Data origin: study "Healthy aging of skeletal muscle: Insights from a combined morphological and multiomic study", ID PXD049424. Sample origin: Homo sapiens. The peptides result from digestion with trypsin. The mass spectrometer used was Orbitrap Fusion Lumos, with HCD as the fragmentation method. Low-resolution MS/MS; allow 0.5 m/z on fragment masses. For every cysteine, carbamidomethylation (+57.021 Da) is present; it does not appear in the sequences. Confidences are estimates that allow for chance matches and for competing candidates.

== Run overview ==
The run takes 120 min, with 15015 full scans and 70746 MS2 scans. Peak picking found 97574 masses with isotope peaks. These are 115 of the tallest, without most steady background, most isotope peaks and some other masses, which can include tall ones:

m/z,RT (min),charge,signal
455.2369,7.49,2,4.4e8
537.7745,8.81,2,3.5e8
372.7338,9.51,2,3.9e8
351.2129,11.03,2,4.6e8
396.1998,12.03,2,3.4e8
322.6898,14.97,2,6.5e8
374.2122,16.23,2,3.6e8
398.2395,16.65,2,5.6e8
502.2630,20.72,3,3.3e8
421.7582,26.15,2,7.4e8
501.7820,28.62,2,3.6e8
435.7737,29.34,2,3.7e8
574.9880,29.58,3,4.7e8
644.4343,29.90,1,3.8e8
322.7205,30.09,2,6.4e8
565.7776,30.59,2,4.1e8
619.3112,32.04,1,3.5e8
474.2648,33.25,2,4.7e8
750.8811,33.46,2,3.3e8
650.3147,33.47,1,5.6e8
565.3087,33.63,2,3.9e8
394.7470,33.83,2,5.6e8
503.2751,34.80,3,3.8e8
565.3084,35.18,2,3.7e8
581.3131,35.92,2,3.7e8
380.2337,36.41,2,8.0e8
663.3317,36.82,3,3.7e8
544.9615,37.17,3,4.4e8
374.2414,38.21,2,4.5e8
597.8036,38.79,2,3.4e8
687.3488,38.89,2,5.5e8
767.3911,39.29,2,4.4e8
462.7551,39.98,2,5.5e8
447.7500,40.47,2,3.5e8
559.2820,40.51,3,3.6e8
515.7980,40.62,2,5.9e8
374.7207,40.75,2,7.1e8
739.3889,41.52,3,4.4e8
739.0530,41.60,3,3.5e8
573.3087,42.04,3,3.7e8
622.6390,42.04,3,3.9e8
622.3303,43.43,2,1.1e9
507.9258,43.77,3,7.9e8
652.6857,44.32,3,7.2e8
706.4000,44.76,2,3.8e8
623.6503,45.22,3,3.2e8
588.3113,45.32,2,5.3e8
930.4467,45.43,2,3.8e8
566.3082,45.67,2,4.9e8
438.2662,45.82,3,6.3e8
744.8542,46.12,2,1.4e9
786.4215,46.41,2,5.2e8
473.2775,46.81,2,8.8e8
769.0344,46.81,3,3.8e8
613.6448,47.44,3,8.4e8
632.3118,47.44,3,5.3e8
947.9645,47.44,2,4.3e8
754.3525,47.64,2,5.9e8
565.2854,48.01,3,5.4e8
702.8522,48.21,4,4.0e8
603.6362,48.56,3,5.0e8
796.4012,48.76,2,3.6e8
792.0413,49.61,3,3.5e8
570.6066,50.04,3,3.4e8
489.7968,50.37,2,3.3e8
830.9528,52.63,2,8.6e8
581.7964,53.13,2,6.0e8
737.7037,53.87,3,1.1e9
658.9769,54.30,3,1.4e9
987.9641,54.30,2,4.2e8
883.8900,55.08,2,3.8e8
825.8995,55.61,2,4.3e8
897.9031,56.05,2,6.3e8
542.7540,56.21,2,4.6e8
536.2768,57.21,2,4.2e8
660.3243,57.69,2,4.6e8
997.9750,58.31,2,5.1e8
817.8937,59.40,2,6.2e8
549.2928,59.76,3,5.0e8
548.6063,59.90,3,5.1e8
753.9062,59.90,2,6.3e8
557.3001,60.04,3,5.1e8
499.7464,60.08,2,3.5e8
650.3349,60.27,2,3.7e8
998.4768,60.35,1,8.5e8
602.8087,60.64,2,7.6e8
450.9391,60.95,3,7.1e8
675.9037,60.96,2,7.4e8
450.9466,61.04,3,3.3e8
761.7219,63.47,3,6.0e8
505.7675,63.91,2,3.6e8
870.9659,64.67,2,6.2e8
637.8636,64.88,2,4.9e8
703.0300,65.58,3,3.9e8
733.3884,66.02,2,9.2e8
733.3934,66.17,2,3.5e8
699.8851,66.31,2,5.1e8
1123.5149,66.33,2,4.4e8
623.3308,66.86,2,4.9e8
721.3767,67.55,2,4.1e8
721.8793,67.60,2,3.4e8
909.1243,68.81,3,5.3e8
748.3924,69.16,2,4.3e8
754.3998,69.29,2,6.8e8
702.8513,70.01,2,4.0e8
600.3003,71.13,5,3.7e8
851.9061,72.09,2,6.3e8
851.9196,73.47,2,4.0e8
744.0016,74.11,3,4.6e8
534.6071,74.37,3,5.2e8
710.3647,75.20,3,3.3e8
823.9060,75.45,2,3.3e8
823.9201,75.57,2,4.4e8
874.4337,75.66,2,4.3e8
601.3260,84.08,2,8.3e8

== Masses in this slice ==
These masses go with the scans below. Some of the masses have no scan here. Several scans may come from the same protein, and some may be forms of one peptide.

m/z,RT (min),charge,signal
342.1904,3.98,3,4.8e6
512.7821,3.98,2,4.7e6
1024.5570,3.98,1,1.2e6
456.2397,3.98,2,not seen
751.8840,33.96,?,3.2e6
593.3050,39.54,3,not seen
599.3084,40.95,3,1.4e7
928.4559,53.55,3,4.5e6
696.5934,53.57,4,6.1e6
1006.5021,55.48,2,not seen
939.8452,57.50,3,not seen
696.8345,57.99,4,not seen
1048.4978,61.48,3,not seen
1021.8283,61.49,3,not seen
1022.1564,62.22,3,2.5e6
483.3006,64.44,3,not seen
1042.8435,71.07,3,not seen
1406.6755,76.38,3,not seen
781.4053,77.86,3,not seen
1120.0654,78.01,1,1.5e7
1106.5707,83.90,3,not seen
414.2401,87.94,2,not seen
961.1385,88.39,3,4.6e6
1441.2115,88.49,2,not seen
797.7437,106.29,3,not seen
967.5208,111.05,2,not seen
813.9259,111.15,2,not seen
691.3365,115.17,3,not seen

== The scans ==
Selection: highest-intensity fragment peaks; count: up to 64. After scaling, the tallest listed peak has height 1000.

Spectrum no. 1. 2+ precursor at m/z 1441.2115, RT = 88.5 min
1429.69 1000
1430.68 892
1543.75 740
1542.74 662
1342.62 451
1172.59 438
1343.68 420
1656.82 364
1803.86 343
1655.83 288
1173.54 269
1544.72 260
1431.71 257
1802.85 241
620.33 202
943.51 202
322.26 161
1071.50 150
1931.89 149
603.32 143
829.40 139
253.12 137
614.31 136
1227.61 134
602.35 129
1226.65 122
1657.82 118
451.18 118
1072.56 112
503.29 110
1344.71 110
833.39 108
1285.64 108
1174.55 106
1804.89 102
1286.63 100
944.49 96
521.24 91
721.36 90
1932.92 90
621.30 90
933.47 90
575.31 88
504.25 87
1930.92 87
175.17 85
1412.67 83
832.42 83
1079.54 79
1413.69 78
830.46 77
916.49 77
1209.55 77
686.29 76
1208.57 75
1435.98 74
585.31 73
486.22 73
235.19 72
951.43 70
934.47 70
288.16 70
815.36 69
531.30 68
Leading candidate: ASFTNVTETQFIISGLTQNSQYEFR
Posterior probability: 0.99
Assignments:
* 1429.69 = y12
* 1430.68 = y12 13C
* 1543.75 = y13 13C
* 1542.74 = y13
* 1342.62 = y11
* 1172.59 = y9
* 1343.68 = y11 13C
* 1656.82 = y14 13C
* 1655.83 = y14
* 1173.54 = y9 13C
* 1802.85 = y15
* 620.33 = b6
* 943.51 = y7
* 322.26 = y2
* 1071.50 = y8
* 603.32 = b6-NH3
* 829.40 = y6
* 614.31 = y4
* 602.35 = b6-H2O
* 1226.65 = b11
* 451.18 = y3
* 1072.56 = y8 13C
* 503.29 = b5-H2O
* 833.39 = b8-NH3
* 1285.64 = y10
* 1286.63 = y10 13C
* 944.49 = y7 13C
* 521.24 = b5
* 721.36 = b7
* 621.30 = b6 13C
* 933.47 = b9-H2O
* 1930.92 = y16
* 175.17 = y1
* 1412.67 = y12-NH3
* 832.42 = b8-H2O
* 1079.54 = b10
* 1413.69 = y12-NH3 13C
* 830.46 = y6 13C
* 1209.55 = b11-NH3
* 1208.57 = b11-H2O
* 951.43 = b9
* 288.16 = b3-H2O

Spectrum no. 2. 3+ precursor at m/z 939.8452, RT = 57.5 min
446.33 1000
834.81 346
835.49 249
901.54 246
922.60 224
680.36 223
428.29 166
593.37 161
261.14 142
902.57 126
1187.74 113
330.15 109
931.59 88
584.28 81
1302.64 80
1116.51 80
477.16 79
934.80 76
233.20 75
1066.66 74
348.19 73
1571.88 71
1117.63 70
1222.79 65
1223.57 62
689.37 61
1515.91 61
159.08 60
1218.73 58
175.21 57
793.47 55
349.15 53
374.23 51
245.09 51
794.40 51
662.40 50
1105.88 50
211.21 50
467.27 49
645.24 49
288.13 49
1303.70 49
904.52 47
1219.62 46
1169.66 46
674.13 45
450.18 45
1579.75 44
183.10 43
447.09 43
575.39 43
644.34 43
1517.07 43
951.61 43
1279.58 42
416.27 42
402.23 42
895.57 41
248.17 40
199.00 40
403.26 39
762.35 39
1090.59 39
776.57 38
Leading candidate: LFIAYQGRPTPTAVWSKPDSNLSLR
Posterior probability: 0.99
Assignments:
* 901.54 = y8
* 428.29 = b4-NH3
* 261.14 = b2
* 902.57 = y8 13C
* 931.59 = b8-H2O
* 584.28 = y5-H2O
* 1302.64 = y11
* 1116.51 = y10
* 233.20 = a2
* 1117.63 = y10 13C
* 689.37 = y6
* 1515.91 = b14
* 159.08 = imm W
* 175.21 = y1
* 793.47 = b7
* 374.23 = b3
* 1105.88 = y20²⁺
* 288.13 = y2
* 1303.70 = y11 13C
* 1517.07 = b14 13C

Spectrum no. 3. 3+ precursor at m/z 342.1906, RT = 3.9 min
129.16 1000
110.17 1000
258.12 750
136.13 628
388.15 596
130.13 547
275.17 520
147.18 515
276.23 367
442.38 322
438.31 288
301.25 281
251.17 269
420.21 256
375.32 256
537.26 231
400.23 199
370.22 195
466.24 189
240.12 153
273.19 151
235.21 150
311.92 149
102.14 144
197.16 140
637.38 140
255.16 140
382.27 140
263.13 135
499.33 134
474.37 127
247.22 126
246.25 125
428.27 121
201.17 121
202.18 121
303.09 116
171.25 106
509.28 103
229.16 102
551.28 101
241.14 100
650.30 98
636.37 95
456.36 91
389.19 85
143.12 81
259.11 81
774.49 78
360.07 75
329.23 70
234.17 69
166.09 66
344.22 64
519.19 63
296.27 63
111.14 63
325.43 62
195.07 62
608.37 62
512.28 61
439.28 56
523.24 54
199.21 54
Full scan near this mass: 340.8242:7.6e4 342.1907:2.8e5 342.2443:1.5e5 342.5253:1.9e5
Leading candidate: IHHYVVEK
Posterior probability: 0.99
Assignments:
* 129.16 = y1-H2O
* 110.17 = imm H
* 136.13 = imm Y
* 388.15 = y6²⁺ or b3
* 147.18 = y1
* 251.17 = b2
* 375.32 = y3
* 370.22 = b3-H2O
* 637.38 = y5
* 474.37 = y4
* 551.28 = b4
* 650.30 = b5
* 456.36 = y7²⁺ or y4-H2O
* 774.49 = y6

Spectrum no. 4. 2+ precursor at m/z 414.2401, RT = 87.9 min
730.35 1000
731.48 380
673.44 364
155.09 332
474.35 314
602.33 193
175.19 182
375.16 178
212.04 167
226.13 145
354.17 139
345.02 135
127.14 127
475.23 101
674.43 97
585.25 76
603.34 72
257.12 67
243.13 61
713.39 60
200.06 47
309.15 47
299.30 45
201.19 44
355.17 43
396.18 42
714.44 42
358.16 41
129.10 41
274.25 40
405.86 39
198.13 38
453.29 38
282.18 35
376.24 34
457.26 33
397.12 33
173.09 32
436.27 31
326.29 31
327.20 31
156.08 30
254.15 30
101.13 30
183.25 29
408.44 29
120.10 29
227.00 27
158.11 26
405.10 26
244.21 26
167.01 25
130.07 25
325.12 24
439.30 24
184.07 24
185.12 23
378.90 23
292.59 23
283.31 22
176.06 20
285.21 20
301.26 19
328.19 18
Leading candidate: PGAQVTVR
Posterior probability: 0.99
Assignments:
* 730.35 = y7
* 731.48 = y7 13C
* 673.44 = y6
* 155.09 = b2
* 474.35 = y4
* 602.33 = y5
* 175.19 = y1
* 375.16 = y3
* 226.13 = b3
* 354.17 = b4
* 127.14 = a2
* 475.23 = y4 13C
* 674.43 = y6 13C
* 603.34 = y5 13C
* 257.12 = y2-NH3
* 713.39 = y7-NH3
* 355.17 = b4 13C
* 274.25 = y2
* 198.13 = a3
* 453.29 = b5
* 376.24 = y3 13C
* 457.26 = y4-NH3
* 436.27 = b5-NH3
* 158.11 = y1-NH3

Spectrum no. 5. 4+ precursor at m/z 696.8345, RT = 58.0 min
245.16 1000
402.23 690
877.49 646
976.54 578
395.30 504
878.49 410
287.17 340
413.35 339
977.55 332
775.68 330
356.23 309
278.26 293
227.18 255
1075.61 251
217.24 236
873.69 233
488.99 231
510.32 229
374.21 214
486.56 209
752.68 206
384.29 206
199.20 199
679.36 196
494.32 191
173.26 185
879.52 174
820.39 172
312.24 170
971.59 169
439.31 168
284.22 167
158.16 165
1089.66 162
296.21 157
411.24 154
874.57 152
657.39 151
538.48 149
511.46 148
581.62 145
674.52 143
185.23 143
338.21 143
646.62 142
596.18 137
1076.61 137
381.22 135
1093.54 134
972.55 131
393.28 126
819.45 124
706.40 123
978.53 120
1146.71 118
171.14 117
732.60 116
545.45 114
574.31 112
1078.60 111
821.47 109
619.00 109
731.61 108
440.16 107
Leading candidate: ESITVGWHEPVSN[Deamidated]GGSAVVGYHLEMK
Posterior probability: 0.75
Runners-up: something unlisted (0.25)
Assignments:
* 877.49 = y7
* 976.54 = y8
* 878.49 = y7 13C
* 413.35 = b4-H2O
* 977.55 = y8 13C
* 775.68 = y15²⁺
* 278.26 = y2
* 1075.61 = y9
* 217.24 = b2
* 873.69 = y17²⁺
* 752.68 = y21³⁺
* 312.24 = b3-H2O
* 439.31 = y7²⁺
* 657.39 = y5
* 538.48 = y9²⁺
* 674.52 = y13²⁺
* 1076.61 = y9 13C
* 1146.71 = y10

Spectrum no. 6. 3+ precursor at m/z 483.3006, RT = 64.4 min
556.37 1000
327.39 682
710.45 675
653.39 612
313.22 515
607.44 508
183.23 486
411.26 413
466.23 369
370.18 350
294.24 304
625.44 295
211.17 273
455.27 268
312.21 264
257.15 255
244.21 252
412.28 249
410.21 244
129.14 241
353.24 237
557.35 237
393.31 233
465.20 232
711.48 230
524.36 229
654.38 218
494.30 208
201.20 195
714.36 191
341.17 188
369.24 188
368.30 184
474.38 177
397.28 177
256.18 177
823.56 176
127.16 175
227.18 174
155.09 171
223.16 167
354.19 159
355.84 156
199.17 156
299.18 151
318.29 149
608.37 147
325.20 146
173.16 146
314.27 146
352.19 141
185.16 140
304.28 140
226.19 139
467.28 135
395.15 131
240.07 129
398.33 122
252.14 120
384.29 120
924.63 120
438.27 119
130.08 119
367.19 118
Leading candidate: PITVITLGPPSKPK
Posterior probability: 0.99
Assignments:
* 556.37 = y5
* 327.39 = y6²⁺
* 710.45 = y7
* 653.39 = y6
* 313.22 = b6²⁺
* 607.44 = b6-H2O
* 183.23 = a2
* 411.26 = b4
* 370.18 = b7²⁺
* 294.24 = b3-H2O
* 625.44 = b6
* 211.17 = b2
* 312.21 = b3
* 244.21 = y2
* 129.14 = y1-H2O
* 557.35 = y5 13C
* 393.31 = b4-H2O
* 711.48 = y7 13C
* 524.36 = b5
* 654.38 = y6 13C
* 823.56 = y8
* 227.18 = y2-NH3
* 355.84 = y7²⁺
* 608.37 = b6-H2O 13C
* 226.19 = y2-H2O
* 924.63 = y9

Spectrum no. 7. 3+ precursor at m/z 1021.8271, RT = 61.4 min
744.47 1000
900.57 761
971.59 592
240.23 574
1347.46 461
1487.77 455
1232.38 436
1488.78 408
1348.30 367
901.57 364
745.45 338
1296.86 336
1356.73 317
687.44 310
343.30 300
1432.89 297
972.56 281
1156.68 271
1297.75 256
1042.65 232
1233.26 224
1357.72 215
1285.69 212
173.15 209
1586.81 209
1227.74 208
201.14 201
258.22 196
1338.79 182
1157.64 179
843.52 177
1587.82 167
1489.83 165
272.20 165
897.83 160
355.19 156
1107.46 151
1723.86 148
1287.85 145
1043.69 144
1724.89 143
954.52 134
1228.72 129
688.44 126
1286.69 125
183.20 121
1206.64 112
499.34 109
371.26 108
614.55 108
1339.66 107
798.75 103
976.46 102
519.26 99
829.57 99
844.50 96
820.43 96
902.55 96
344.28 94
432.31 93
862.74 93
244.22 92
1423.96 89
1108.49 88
Leading candidate: VTGLTEGNEYEFHVMAENAAGVGPASGISR
Posterior probability: 0.90
Assignments:
* 744.47 = y8
* 900.57 = y10
* 971.59 = y11
* 240.23 = b3-H2O
* 1347.46 = y26²⁺
* 1487.77 = y16
* 1232.38 = y24²⁺
* 1488.78 = y16 13C
* 745.45 = y8 13C
* 1296.86 = y25²⁺
* 1356.73 = y15
* 687.44 = y7
* 343.30 = a4
* 972.56 = y11 13C
* 1156.68 = y13
* 1042.65 = y12
* 1357.72 = y15 13C
* 1285.69 = y14
* 173.15 = a2
* 1586.81 = y17
* 201.14 = b2
* 258.22 = b3
* 1157.64 = y13 13C
* 843.52 = y9
* 1587.82 = y17 13C
* 1723.86 = y18
* 1287.85 = y25-H2O²⁺
* 1043.69 = y12 13C
* 1724.89 = y18 13C
* 954.52 = b17²⁺ or y11-NH3
* 688.44 = y7 13C
* 1286.69 = y14 13C
* 183.20 = b2-H2O
* 371.26 = b4
* 519.26 = y5
* 844.50 = y9 13C
* 432.31 = y4
* 862.74 = y18²⁺
* 244.22 = y2-H2O

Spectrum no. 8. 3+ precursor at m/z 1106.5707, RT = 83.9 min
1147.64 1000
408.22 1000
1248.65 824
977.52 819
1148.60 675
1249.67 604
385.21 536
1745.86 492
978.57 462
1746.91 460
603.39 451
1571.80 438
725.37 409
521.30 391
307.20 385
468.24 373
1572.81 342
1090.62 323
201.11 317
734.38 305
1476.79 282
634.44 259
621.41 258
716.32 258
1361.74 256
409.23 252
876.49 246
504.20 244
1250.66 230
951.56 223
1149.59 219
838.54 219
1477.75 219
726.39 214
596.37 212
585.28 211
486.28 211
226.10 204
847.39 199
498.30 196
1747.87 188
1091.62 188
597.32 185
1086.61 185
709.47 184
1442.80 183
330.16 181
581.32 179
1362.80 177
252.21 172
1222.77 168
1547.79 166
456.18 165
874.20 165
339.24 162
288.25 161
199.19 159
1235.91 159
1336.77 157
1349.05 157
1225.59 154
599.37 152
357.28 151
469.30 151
Leading candidate: EAFSSVIIKEPQIEPTADLTGITNQLITCK isolated at M+1
Posterior probability: 0.45
Runners-up: EAFSSVIIKEPQ[Deamidated]IEPTADLTGITNQLITCK (0.10); something unlisted (0.45)
Assignments for the leading candidate:
* 1147.64 = y10
* 408.22 = y3
* 1248.65 = y11
* 977.52 = y8
* 1148.60 = y10 13C
* 1249.67 = y11 13C
* 1745.86 = y16
* 1746.91 = y16 13C
* 603.39 = b6-H2O
* 1571.80 = b14
* 521.30 = y4
* 307.20 = y2
* 1572.81 = b14 13C
* 1090.62 = y9
* 201.11 = b2
* 734.38 = b7
* 1476.79 = y13
* 634.44 = y5
* 621.41 = b6
* 716.32 = b7-H2O
* 1361.74 = y12
* 409.23 = y3 13C
* 876.49 = y7
* 504.20 = b5-H2O or y4-NH3
* 1477.75 = y13 13C
* 847.39 = b8
* 1091.62 = y9 13C
* 1086.61 = b10-H2O
* 1442.80 = b13
* 330.16 = b3-H2O
* 1362.80 = y12 13C
* 1547.79 = y14
* 1235.91 = y22²⁺
* 1349.05 = y24²⁺

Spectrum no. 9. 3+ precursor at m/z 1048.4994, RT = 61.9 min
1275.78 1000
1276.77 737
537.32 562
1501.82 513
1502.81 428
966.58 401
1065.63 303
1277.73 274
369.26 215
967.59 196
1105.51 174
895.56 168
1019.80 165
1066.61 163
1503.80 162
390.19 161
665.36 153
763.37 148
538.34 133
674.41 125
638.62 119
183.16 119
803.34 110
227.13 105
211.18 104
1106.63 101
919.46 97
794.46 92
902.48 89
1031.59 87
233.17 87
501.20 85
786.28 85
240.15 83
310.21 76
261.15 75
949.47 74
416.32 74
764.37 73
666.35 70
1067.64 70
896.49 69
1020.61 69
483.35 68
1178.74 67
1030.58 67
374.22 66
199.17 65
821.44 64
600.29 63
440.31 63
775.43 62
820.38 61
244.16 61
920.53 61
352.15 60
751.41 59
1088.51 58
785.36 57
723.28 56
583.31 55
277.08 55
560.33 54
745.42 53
Leading candidate: VSAVNEYGVGEPYEM[Oxidation]PEPIVATEQPAPPR isolated at M+1
Posterior probability: 0.50
Runners-up: something unlisted (0.50)
Assignments:
* 1275.78 = y12
* 1276.77 = y12 13C
* 537.32 = y5
* 1501.82 = y14
* 1502.81 = y14 13C
* 966.58 = y9
* 1065.63 = y10
* 369.26 = y3
* 967.59 = y9 13C
* 1105.51 = b11
* 895.56 = y8
* 1019.80 = y18²⁺
* 1066.61 = y10 13C
* 665.36 = y6
* 763.37 = b7
* 538.34 = y5 13C
* 638.62 = y12²⁺
* 803.34 = b8-NH3
* 1106.63 = b11 13C
* 919.46 = b9
* 794.46 = y7
* 902.48 = b9-NH3
* 240.15 = b3-H2O
* 949.47 = y9-NH3
* 764.37 = b7 13C
* 666.35 = y6 13C
* 896.49 = y8 13C
* 1178.74 = y11
* 1030.58 = b19-H2O²⁺
* 821.44 = b15²⁺
* 600.29 = b6
* 440.31 = y4
* 820.38 = b8
* 920.53 = b9 13C
* 352.15 = y3-NH3
* 751.41 = y14²⁺
* 1088.51 = b11-NH3
* 583.31 = b6-NH3
* 745.42 = b7-H2O

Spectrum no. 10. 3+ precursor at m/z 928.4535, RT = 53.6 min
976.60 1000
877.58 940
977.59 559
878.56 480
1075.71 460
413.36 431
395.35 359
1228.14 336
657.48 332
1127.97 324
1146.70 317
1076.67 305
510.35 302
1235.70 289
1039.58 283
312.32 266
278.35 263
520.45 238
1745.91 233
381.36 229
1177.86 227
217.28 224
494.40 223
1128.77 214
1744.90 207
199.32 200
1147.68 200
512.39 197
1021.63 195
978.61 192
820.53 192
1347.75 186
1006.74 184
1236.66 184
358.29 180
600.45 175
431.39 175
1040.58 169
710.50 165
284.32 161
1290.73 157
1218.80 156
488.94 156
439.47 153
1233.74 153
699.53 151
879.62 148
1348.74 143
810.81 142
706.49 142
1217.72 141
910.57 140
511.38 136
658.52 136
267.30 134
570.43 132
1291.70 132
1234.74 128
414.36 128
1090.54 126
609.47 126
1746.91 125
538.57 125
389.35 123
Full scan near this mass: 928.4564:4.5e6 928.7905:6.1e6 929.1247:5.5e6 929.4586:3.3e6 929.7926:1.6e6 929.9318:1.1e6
Leading candidate: ESITVGWHEPVSNGGSAVVGYHLEMK
Posterior probability: 0.99
Assignments:
* 976.60 = y8
* 877.58 = y7
* 977.59 = y8 13C
* 878.56 = y7 13C
* 1075.71 = y9
* 413.36 = b4-H2O
* 657.48 = y5
* 1127.97 = y21²⁺
* 1146.70 = y10
* 1076.67 = y9 13C
* 1235.70 = b11
* 1039.58 = b9
* 312.32 = b3-H2O
* 278.35 = y2
* 520.45 = y4
* 1745.91 = y17 13C
* 217.28 = b2
* 1744.90 = y17
* 1147.68 = y10 13C
* 512.39 = b5-H2O
* 1021.63 = b9-H2O
* 820.53 = y6
* 1347.75 = y13
* 1236.66 = b11 13C
* 431.39 = b4
* 1040.58 = b9 13C
* 1290.73 = y12
* 488.94 = y8²⁺
* 439.47 = y7²⁺
* 1233.74 = y11
* 1348.74 = y13 13C
* 1217.72 = b11-H2O
* 910.57 = b8
* 658.52 = y5 13C
* 1291.70 = y12 13C
* 1234.74 = y11 13C
* 414.36 = b4-H2O 13C
* 538.57 = y9²⁺
* 389.35 = y3-H2O

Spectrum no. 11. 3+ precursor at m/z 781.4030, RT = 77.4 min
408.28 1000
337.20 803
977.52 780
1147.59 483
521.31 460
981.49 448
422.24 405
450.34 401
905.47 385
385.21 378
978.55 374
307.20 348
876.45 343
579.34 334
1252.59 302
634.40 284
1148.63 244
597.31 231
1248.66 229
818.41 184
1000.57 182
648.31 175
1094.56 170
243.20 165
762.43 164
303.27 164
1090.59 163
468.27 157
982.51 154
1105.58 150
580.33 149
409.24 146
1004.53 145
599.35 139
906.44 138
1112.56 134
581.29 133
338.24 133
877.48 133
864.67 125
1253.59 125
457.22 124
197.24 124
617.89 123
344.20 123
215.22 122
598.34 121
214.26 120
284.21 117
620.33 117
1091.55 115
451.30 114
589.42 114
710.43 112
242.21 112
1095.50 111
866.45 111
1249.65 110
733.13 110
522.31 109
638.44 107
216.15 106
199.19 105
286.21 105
Leading candidate: EPQIEPTADLTGITNQLITCK
Posterior probability: 0.99
Assignments:
* 408.28 = y3
* 337.20 = b3-H2O
* 977.52 = y8
* 1147.59 = y10
* 521.31 = y4
* 981.49 = b9
* 450.34 = b4-H2O
* 978.55 = y8 13C
* 307.20 = y2
* 876.45 = y7
* 579.34 = b5-H2O
* 1252.59 = b12
* 634.40 = y5
* 1148.63 = y10 13C
* 597.31 = b5
* 1248.66 = y11
* 1094.56 = b10
* 762.43 = y6
* 1090.59 = y9
* 468.27 = b4
* 982.51 = b9 13C
* 409.24 = y3 13C
* 877.48 = y7 13C
* 864.67 = y16-H2O²⁺
* 1253.59 = b12 13C
* 617.89 = b12-H2O²⁺
* 1091.55 = y9 13C
* 451.30 = b4-H2O 13C
* 589.42 = b11-H2O²⁺
* 1095.50 = b10 13C
* 866.45 = b8
* 1249.65 = y11 13C
* 522.31 = y4 13C
* 199.19 = a2

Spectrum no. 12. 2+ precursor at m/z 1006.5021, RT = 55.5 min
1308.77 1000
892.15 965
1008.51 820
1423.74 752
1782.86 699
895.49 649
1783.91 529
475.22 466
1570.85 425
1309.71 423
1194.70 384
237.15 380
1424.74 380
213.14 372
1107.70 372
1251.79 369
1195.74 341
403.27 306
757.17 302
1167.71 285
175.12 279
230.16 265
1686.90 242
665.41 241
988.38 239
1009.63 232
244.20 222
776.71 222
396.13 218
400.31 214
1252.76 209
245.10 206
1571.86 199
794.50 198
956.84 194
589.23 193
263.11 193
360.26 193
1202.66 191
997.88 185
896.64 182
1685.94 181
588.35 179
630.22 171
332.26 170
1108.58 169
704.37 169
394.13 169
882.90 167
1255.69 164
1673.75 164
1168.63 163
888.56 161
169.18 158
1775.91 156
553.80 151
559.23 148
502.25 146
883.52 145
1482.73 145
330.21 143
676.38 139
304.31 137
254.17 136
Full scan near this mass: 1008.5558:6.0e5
Leading candidate: TKPDFDGGSVITEYVVER
Posterior probability: 0.99
Assignments:
* 1308.77 = y12
* 892.15 = y16²⁺
* 1008.51 = y8
* 1423.74 = y13
* 1782.86 = y16
* 895.49 = y7
* 1783.91 = y16 13C
* 1570.85 = y14
* 1309.71 = y12 13C
* 1194.70 = y10
* 1424.74 = y13 13C
* 213.14 = b2-NH3
* 1107.70 = y9
* 1251.79 = y11
* 1195.74 = y10 13C
* 403.27 = y3
* 175.12 = y1
* 230.16 = b2
* 665.41 = y5
* 1009.63 = y8 13C
* 1252.76 = y11 13C
* 1571.86 = y14 13C
* 794.50 = y6
* 589.23 = b5
* 896.64 = y7 13C
* 1685.94 = y15
* 1108.58 = y9 13C
* 704.37 = b6
* 502.25 = y4
* 1482.73 = a14
* 676.38 = a6
* 304.31 = y2

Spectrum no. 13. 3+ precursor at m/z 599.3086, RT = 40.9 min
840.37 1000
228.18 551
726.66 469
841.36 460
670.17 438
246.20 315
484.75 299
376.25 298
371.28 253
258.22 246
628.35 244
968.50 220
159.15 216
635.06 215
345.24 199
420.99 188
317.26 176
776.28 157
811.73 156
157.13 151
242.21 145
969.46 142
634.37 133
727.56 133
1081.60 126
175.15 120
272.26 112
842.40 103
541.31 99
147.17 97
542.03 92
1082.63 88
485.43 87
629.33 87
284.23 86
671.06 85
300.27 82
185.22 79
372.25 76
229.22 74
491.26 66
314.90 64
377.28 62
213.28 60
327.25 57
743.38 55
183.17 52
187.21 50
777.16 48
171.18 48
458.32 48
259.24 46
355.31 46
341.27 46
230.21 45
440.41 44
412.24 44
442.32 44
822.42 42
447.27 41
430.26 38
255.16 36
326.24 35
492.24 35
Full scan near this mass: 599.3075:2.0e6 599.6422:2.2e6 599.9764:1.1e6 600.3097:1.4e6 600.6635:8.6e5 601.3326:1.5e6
Leading candidate: SSAVLAWLKPDHDGGSR
Posterior probability: 0.99
Assignments:
* 840.37 = y8
* 228.18 = b3-H2O
* 726.66 = y13²⁺
* 841.36 = y8 13C
* 670.17 = y12²⁺
* 246.20 = b3
* 484.75 = y9²⁺ or y13³⁺
* 376.25 = y4
* 628.35 = y6
* 968.50 = y9
* 159.15 = imm W
* 345.24 = b4
* 420.99 = y8²⁺
* 317.26 = a4
* 776.28 = y14²⁺
* 811.73 = y15²⁺ or b16²⁺
* 157.13 = b2-H2O or y1-H2O
* 969.46 = y9 13C
* 634.37 = y11²⁺
* 1081.60 = y10
* 175.15 = y1 or b2
* 147.17 = a2
* 1082.63 = y10 13C
* 629.33 = y6 13C
* 491.26 = y5
* 314.90 = y6²⁺
* 377.28 = y4 13C
* 327.25 = b4-H2O
* 743.38 = y7
* 458.32 = b5
* 822.42 = y8-H2O

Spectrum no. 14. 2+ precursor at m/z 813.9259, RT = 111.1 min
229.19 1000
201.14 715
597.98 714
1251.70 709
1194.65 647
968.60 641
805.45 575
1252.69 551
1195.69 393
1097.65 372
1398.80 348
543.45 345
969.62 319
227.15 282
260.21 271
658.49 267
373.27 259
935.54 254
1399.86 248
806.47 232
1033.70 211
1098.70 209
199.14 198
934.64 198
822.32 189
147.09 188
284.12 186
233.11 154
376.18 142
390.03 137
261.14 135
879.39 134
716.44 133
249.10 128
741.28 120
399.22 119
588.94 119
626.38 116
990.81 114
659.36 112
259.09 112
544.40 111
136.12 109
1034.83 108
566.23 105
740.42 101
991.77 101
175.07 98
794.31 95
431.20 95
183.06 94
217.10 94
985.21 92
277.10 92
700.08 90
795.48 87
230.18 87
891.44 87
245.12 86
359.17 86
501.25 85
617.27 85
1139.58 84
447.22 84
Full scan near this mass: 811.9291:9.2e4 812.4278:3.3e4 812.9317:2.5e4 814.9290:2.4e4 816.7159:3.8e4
Leading candidate: VEFGPEYFDGLIIK
Posterior probability: 0.99
Assignments:
* 229.19 = b2
* 201.14 = a2
* 597.98 = y10²⁺
* 1251.70 = y11
* 1194.65 = y10
* 968.60 = y8
* 1252.69 = y11 13C
* 1195.69 = y10 13C
* 1097.65 = y9
* 1398.80 = y12
* 543.45 = y5
* 969.62 = y8 13C
* 260.21 = y2
* 658.49 = y6
* 373.27 = y3
* 1399.86 = y12 13C
* 1098.70 = y9 13C
* 822.32 = b7
* 147.09 = y1
* 376.18 = b3
* 626.38 = y11²⁺
* 659.36 = b6
* 544.40 = y5 13C
* 136.12 = imm Y
* 700.08 = y12²⁺

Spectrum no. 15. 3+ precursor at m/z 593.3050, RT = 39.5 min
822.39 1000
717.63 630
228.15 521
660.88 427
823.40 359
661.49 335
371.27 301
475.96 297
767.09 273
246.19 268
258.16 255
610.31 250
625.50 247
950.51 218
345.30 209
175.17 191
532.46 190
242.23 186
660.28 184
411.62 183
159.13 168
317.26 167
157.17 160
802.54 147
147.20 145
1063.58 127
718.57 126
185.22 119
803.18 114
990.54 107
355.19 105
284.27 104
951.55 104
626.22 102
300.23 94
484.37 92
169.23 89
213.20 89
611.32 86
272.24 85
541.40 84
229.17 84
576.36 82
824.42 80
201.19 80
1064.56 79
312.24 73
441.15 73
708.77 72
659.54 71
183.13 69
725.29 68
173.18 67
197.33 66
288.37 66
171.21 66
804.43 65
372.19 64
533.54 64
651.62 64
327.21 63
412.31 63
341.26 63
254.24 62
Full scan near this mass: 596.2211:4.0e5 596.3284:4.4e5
Leading candidate: unknown

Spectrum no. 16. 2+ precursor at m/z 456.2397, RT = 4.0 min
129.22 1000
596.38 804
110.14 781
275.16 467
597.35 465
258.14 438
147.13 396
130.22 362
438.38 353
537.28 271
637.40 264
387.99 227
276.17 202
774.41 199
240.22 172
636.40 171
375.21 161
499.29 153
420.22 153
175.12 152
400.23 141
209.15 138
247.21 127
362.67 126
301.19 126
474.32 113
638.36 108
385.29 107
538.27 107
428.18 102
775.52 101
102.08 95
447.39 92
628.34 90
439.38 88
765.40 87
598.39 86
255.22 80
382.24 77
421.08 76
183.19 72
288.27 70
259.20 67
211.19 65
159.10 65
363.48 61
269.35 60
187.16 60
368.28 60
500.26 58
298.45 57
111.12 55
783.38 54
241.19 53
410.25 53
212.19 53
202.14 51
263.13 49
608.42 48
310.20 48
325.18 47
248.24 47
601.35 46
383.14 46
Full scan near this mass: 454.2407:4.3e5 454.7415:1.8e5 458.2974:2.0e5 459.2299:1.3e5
Compared with scan 3, this peptide measures about 113.09 Da lighter. Shared peaks include scan 3's y1, y3, y4, y5 and y6. Moved by the same mass: that scan's b4 to 438.38 (b3 here), b5 to 537.28 (b4 here).
Leading candidate: HHYVVEK
Posterior probability: 0.99
Assignments:
* 129.22 = y1-H2O
* 275.16 = b2
* 147.13 = y1
* 438.38 = b3
* 537.28 = b4
* 637.40 = y5
* 387.99 = y6²⁺
* 276.17 = y2
* 774.41 = y6
* 636.40 = b5
* 375.21 = y3
* 420.22 = b3-H2O
* 247.21 = a2
* 474.32 = y4
* 638.36 = y5 13C
* 538.27 = b4 13C
* 775.52 = y6 13C
* 447.39 = p-H2O²⁺
* 439.38 = b3 13C
* 765.40 = b6
* 410.25 = a3
* 608.42 = a5

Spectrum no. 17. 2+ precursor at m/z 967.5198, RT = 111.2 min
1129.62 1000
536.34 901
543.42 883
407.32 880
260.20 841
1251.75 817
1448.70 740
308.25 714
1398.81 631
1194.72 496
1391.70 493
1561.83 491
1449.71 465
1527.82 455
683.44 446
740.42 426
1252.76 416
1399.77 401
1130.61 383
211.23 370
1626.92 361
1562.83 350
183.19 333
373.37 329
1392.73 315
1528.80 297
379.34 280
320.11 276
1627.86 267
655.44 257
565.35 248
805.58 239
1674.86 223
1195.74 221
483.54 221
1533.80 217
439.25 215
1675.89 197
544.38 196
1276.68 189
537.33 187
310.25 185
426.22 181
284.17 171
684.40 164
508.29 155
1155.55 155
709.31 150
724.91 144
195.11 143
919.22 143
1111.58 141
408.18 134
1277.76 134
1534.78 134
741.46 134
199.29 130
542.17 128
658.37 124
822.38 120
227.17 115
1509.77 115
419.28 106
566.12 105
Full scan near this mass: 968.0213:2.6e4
Against scan 14, this peptide measures about 307.19 Da heavier. Recurring here: that scan's y2, y3, y5, y6, y10, y11 and y12. Shifted by that mass: scan 14's b2 to 536.34 (b5 here), b3 to 683.44 (b6 here), b7 to 1129.62 (b10 here).
Leading candidate: PPIVEFGPEYFDGLIIK
Posterior probability: 0.99
Assignments:
* 1129.62 = b10
* 536.34 = b5
* 543.42 = y5
* 407.32 = b4
* 260.20 = y2
* 1251.75 = y11
* 1448.70 = b13
* 308.25 = b3
* 1398.81 = y12
* 1194.72 = y10
* 1391.70 = b12
* 1561.83 = b14
* 1449.71 = b13 13C
* 1527.82 = y13
* 683.44 = b6
* 740.42 = b7
* 1252.76 = y11 13C
* 1399.77 = y12 13C
* 1130.61 = b10 13C
* 1626.92 = y14
* 1562.83 = b14 13C
* 373.37 = y3
* 1392.73 = b12 13C
* 1528.80 = y13 13C
* 379.34 = a4
* 1627.86 = y14 13C
* 655.44 = a6
* 805.58 = y7
* 1674.86 = b15
* 1195.74 = y10 13C
* 1533.80 = a14
* 1675.89 = b15 13C
* 544.38 = y5 13C
* 1276.68 = b11
* 537.33 = b5 13C
* 684.40 = b6 13C
* 508.29 = a5
* 195.11 = b2
* 919.22 = y16²⁺
* 1111.58 = b10-H2O
* 408.18 = b4 13C
* 1277.76 = b11 13C
* 741.46 = b7 13C
* 658.37 = y6
* 1509.77 = y13-H2O

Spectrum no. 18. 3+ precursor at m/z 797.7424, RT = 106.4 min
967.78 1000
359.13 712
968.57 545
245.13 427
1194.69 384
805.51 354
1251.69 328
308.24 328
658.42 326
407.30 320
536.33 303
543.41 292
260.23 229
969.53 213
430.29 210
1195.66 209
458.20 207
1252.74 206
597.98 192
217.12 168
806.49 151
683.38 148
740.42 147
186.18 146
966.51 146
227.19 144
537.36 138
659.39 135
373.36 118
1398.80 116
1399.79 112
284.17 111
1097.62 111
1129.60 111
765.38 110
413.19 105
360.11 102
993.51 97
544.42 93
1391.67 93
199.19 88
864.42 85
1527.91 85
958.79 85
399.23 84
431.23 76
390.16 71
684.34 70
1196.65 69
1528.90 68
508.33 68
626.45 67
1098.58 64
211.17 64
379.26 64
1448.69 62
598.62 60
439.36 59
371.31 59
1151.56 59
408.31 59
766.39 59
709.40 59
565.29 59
Compared with scan 17, the neutral mass is about 457.18 Da heavier. Shared peaks include that scan's y3, y5, y6, y7, y10, y11, y12 and y13. Shifted by that mass: that scan's b3 to 765.38 (b7 here), b4 to 864.42 (b8 here), b5 to 993.51 (b9 here).
Leading candidate: DENVPPIVEFGPEYFDGLIIK
Posterior probability: 0.98
Assignments:
* 967.78 = y17²⁺
* 359.13 = b3
* 968.57 = y8
* 245.13 = b2
* 1194.69 = y10
* 805.51 = y7
* 1251.69 = y11
* 658.42 = y6
* 543.41 = y5
* 260.23 = y2
* 969.53 = y8 13C
* 430.29 = a4
* 1195.66 = y10 13C
* 458.20 = b4
* 1252.74 = y11 13C
* 597.98 = y10²⁺
* 217.12 = a2
* 806.49 = y7 13C
* 227.19 = b2-H2O
* 659.39 = y6 13C
* 373.36 = y3
* 1398.80 = y12
* 1399.79 = y12 13C
* 1097.62 = y9
* 1129.60 = y20-H2O²⁺
* 765.38 = b7
* 360.11 = b3 13C
* 993.51 = b9
* 544.42 = y5 13C
* 864.42 = b8
* 1527.91 = y13
* 1528.90 = y13 13C
* 626.45 = y11²⁺
* 1098.58 = y9 13C
* 766.39 = b7 13C

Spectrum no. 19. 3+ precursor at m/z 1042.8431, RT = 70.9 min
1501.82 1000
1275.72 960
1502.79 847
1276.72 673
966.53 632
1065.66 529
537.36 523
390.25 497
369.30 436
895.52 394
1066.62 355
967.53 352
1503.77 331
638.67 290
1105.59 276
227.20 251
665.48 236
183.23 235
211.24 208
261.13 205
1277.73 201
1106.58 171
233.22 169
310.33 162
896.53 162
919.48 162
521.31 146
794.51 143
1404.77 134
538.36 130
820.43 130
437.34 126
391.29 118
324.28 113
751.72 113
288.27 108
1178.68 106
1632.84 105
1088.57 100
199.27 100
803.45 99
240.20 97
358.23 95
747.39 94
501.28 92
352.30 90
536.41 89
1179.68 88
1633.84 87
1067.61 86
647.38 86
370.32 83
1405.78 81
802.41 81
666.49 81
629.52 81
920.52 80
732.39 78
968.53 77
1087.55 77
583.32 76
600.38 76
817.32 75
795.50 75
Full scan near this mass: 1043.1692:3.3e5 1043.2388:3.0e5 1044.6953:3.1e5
Leading candidate: VSAVNEYGVGEPYEMPEPIVATEQPAPPR
Posterior probability: 0.99
Assignments:
* 1501.82 = y14
* 1275.72 = y12
* 1502.79 = y14 13C
* 1276.72 = y12 13C
* 966.53 = y9
* 1065.66 = y10
* 537.36 = y5
* 369.30 = y3
* 895.52 = y8
* 1066.62 = y10 13C
* 967.53 = y9 13C
* 638.67 = y12²⁺
* 1105.59 = b11
* 665.48 = y6
* 1106.58 = b11 13C
* 896.53 = y8 13C
* 919.48 = b9
* 794.51 = y7
* 1404.77 = y13
* 538.36 = y5 13C
* 820.43 = b8
* 751.72 = y14²⁺
* 1178.68 = y11
* 1632.84 = y15
* 1088.57 = b11-NH3
* 803.45 = b8-NH3
* 240.20 = b3-H2O
* 352.30 = y3-NH3
* 1179.68 = y11 13C
* 1633.84 = y15 13C
* 647.38 = y6-H2O
* 370.32 = y3 13C
* 1405.78 = y13 13C
* 802.41 = b8-H2O
* 666.49 = y6 13C
* 920.52 = b9 13C
* 1087.55 = b11-H2O
* 583.32 = b6-NH3
* 600.38 = b6
* 817.32 = y15²⁺
* 795.50 = y7 13C

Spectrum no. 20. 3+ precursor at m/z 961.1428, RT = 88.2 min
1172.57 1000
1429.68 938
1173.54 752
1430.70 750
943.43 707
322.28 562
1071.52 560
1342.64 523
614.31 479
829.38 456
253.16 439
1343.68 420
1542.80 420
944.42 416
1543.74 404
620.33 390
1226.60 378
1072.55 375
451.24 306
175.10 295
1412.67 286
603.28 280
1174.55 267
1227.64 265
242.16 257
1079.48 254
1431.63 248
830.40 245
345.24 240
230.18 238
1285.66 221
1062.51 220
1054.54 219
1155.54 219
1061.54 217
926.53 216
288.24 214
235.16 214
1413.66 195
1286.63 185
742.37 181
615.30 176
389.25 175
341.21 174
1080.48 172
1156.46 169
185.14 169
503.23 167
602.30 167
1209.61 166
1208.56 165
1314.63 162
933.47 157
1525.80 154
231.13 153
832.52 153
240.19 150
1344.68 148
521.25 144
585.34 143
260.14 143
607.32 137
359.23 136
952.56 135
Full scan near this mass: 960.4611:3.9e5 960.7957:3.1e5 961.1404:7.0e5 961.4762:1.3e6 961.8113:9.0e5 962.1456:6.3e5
Same neutral mass as scan 1, at another charge and at about the same time. Shared peaks include scan 1's y6, y7, y8, y9, y10, y11, y12 and y13.
Leading candidate: ASFTNVTETQFIISGLTQNSQYEFR
Posterior probability: 0.99
Assignments:
* 1172.57 = y9
* 1429.68 = y12
* 1173.54 = y9 13C
* 1430.70 = y12 13C
* 943.43 = y7
* 322.28 = y2
* 1071.52 = y8
* 1342.64 = y11
* 614.31 = y4
* 829.38 = y6
* 1343.68 = y11 13C
* 1542.80 = y13
* 944.42 = y7 13C
* 1543.74 = y13 13C
* 620.33 = b6
* 1226.60 = b11
* 1072.55 = y8 13C
* 451.24 = y3
* 175.10 = y1
* 1412.67 = y12-NH3
* 603.28 = b6-NH3
* 1227.64 = b11 13C
* 1079.48 = b10
* 830.40 = y6 13C
* 1285.66 = y10
* 1062.51 = b10-NH3
* 1054.54 = y8-NH3
* 1155.54 = y9-NH3
* 1061.54 = b10-H2O or b20-H2O²⁺
* 288.24 = b3-H2O
* 1413.66 = y12-NH3 13C
* 1286.63 = y10 13C
* 742.37 = y5
* 615.30 = y4 13C
* 389.25 = b4-H2O
* 1080.48 = b10 13C
* 1156.46 = y9-NH3 13C
* 503.23 = b5-H2O
* 602.30 = b6-H2O
* 1209.61 = b11-NH3
* 1208.56 = b11-H2O
* 933.47 = b9-H2O
* 521.25 = b5

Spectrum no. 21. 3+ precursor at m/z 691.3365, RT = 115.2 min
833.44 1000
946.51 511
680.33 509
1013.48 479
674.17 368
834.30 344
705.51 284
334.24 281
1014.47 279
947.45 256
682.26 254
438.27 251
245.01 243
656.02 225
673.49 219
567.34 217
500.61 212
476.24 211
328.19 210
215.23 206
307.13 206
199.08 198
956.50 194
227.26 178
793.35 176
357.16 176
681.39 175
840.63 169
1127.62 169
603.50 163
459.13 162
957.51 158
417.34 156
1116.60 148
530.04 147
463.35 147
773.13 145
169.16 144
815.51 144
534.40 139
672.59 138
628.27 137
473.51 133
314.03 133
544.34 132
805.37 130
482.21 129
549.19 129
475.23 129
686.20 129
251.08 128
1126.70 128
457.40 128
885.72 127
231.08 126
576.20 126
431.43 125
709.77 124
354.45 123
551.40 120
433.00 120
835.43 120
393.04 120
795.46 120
Leading candidate: PVFDGGMEIIGYIIEMCK
Posterior probability: 0.99
Assignments:
* 833.44 = b8
* 946.51 = b9
* 680.33 = y5
* 1013.48 = y8
* 834.30 = b8 13C
* 1014.47 = y8 13C
* 947.45 = b9 13C
* 438.27 = y3
* 567.34 = y4
* 307.13 = y2
* 956.50 = y7
* 793.35 = y6
* 681.39 = y5 13C
* 1116.60 = b11
* 169.16 = a2
* 805.37 = a8
* 1126.70 = y9

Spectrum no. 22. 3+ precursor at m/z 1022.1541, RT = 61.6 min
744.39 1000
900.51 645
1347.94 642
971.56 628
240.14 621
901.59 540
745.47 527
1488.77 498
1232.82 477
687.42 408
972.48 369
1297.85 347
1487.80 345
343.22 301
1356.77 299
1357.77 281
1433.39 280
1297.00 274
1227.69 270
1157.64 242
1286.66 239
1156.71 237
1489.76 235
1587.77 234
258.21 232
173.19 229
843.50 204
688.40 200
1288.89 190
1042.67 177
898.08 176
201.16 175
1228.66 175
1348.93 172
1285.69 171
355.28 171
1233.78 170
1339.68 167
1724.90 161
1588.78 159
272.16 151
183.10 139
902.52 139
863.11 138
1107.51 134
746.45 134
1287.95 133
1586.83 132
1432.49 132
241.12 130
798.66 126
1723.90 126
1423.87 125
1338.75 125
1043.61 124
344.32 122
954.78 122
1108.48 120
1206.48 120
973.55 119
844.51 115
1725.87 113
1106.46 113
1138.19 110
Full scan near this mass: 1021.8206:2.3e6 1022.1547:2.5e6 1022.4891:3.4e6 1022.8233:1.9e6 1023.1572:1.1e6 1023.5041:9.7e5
Relative to scan 7, the neutral mass is about 0.98 Da heavier. Recurring here: that scan's y9, y10, y11, y12, y18²⁺, y24²⁺, y25²⁺ and y26²⁺.
Leading candidate: VTGLTEGNEYEFHVMAEN[Deamidated]AAGVGPASGISR
Posterior probability: 0.55
Runners-up: VTGLTEGN[Deamidated]EYEFHVMAENAAGVGPASGISR (0.25); something unlisted (0.20)
Assignments for the leading candidate:
* 744.39 = y8
* 900.51 = y10
* 1347.94 = y26²⁺
* 971.56 = y11
* 240.14 = b3-H2O
* 745.47 = y8 13C
* 1488.77 = y16
* 1232.82 = y24²⁺
* 687.42 = y7
* 972.48 = y11 13C
* 1297.00 = y25²⁺
* 1157.64 = y13
* 1286.66 = y14
* 1489.76 = y16 13C
* 1587.77 = y17
* 258.21 = b3
* 173.19 = a2
* 843.50 = y9
* 688.40 = y7 13C
* 1042.67 = y12
* 201.16 = b2
* 1724.90 = y18
* 1588.78 = y17 13C
* 183.10 = b2-H2O
* 863.11 = y18²⁺
* 1423.87 = y28-H2O²⁺
* 1338.75 = y26-H2O²⁺
* 1043.61 = y12 13C
* 954.78 = b17²⁺
* 844.51 = y9 13C
* 1725.87 = y18 13C
* 1138.19 = y22-H2O²⁺

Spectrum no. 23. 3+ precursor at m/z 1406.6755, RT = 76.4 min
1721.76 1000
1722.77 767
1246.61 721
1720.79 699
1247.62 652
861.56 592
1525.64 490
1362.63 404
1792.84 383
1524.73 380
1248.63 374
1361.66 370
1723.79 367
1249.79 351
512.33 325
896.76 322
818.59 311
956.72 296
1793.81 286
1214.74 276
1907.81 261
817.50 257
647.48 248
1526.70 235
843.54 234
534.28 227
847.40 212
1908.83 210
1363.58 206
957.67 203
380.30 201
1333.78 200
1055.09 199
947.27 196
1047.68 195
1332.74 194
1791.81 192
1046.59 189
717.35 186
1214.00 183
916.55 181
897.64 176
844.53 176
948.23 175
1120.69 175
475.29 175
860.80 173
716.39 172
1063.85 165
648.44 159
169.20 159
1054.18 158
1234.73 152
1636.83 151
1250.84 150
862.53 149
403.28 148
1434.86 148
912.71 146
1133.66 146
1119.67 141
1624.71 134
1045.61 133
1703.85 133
Leading candidate: IPGPPGKPVIYN[Deamidated]VTSDGMSLTWDAPVYDGGSEVTGFHVEK
Posterior probability: 0.60
Runners-up: something unlisted (0.40)
Assignments:
* 1246.61 = y12
* 1720.79 = y16
* 1247.62 = y12 13C
* 861.56 = y24³⁺
* 1524.73 = y14
* 1361.66 = y13
* 512.33 = y4
* 896.76 = y17²⁺
* 956.72 = b10 or b19²⁺
* 817.50 = y7
* 647.48 = b7
* 843.54 = b9
* 847.40 = b17²⁺
* 1333.78 = b13
* 1791.81 = y17
* 1214.00 = b23²⁺
* 916.55 = y8
* 716.39 = y6
* 1063.85 = b21²⁺
* 1234.73 = b12
* 1636.83 = b16
* 1434.86 = b14
* 1119.67 = b11
* 1045.61 = y9
* 1703.85 = y16-NH3

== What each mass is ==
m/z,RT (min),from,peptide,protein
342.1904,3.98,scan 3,IHHYVVEK,TTN
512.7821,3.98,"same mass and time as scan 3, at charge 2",IHHYVVEK,TTN
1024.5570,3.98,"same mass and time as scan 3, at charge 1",IHHYVVEK,TTN
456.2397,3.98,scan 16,HHYVVEK,TTN
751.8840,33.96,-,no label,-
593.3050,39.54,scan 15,no label,-
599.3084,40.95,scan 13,SSAVLAWLKPDHDGGSR,TTN
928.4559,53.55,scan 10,ESITVGWHEPVSNGGSAVVGYHLEMK,TTN
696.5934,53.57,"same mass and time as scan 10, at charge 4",ESITVGWHEPVSNGGSAVVGYHLEMK,TTN
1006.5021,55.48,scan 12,TKPDFDGGSVITEYVVER,TTN
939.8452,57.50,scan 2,LFIAYQGRPTPTAVWSKPDSNLSLR,TTN
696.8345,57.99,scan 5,ESITVGWHEPVSN[Deamidated]GGSAVVGYHLEMK (uncertain),"TTN, if the peptide is right"
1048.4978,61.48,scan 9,VSAVNEYGVGEPYEM[Oxidation]PEPIVATEQPAPPR isolated at M+1 (uncertain),"TTN, if the peptide is right"
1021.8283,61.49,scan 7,VTGLTEGNEYEFHVMAENAAGVGPASGISR,TTN
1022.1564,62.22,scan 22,VTGLTEGNEYEFHVMAEN[Deamidated]AAGVGPASGISR (uncertain),"TTN, if the peptide is right"
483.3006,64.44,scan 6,PITVITLGPPSKPK,TTN
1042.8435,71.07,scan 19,VSAVNEYGVGEPYEMPEPIVATEQPAPPR,TTN
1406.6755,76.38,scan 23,IPGPPGKPVIYN[Deamidated]VTSDGMSLTWDAPVYDGGSEVTGFHVEK (uncertain),"TTN, if the peptide is right"
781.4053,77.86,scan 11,EPQIEPTADLTGITNQLITCK,TTN
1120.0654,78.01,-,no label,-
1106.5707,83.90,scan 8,EAFSSVIIKEPQIEPTADLTGITNQLITCK isolated at M+1 (only a guess),"TTN, if the peptide is right"
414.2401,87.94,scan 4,PGAQVTVR,TTN
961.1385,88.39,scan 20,ASFTNVTETQFIISGLTQNSQYEFR,TTN
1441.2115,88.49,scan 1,ASFTNVTETQFIISGLTQNSQYEFR,TTN
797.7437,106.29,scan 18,DENVPPIVEFGPEYFDGLIIK,TTN
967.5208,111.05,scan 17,PPIVEFGPEYFDGLIIK,TTN
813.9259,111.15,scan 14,VEFGPEYFDGLIIK,TTN
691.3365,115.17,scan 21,PVFDGGMEIIGYIIEMCK,TTN

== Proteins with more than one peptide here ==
- Scans 1, 2, 3, 4, 6, 7, 10, 11, 12, 13, 14, 16, 17, 18, 19, 20 and 21: 16 peptides of Titin (TTN, Q8WZ42). These scans cover residues 27611-27636, 27744-27768, 28411-28428, 28496-28503, 28575-28588, 28878-28898, 29141-29170, 29204-29221, 29304-29328, 29407-29414, 29449-29477, 29487-29503 and 29567-29587 of its 34350 residues. Scans 5, 8, 9, 22 and 23 may belong here too.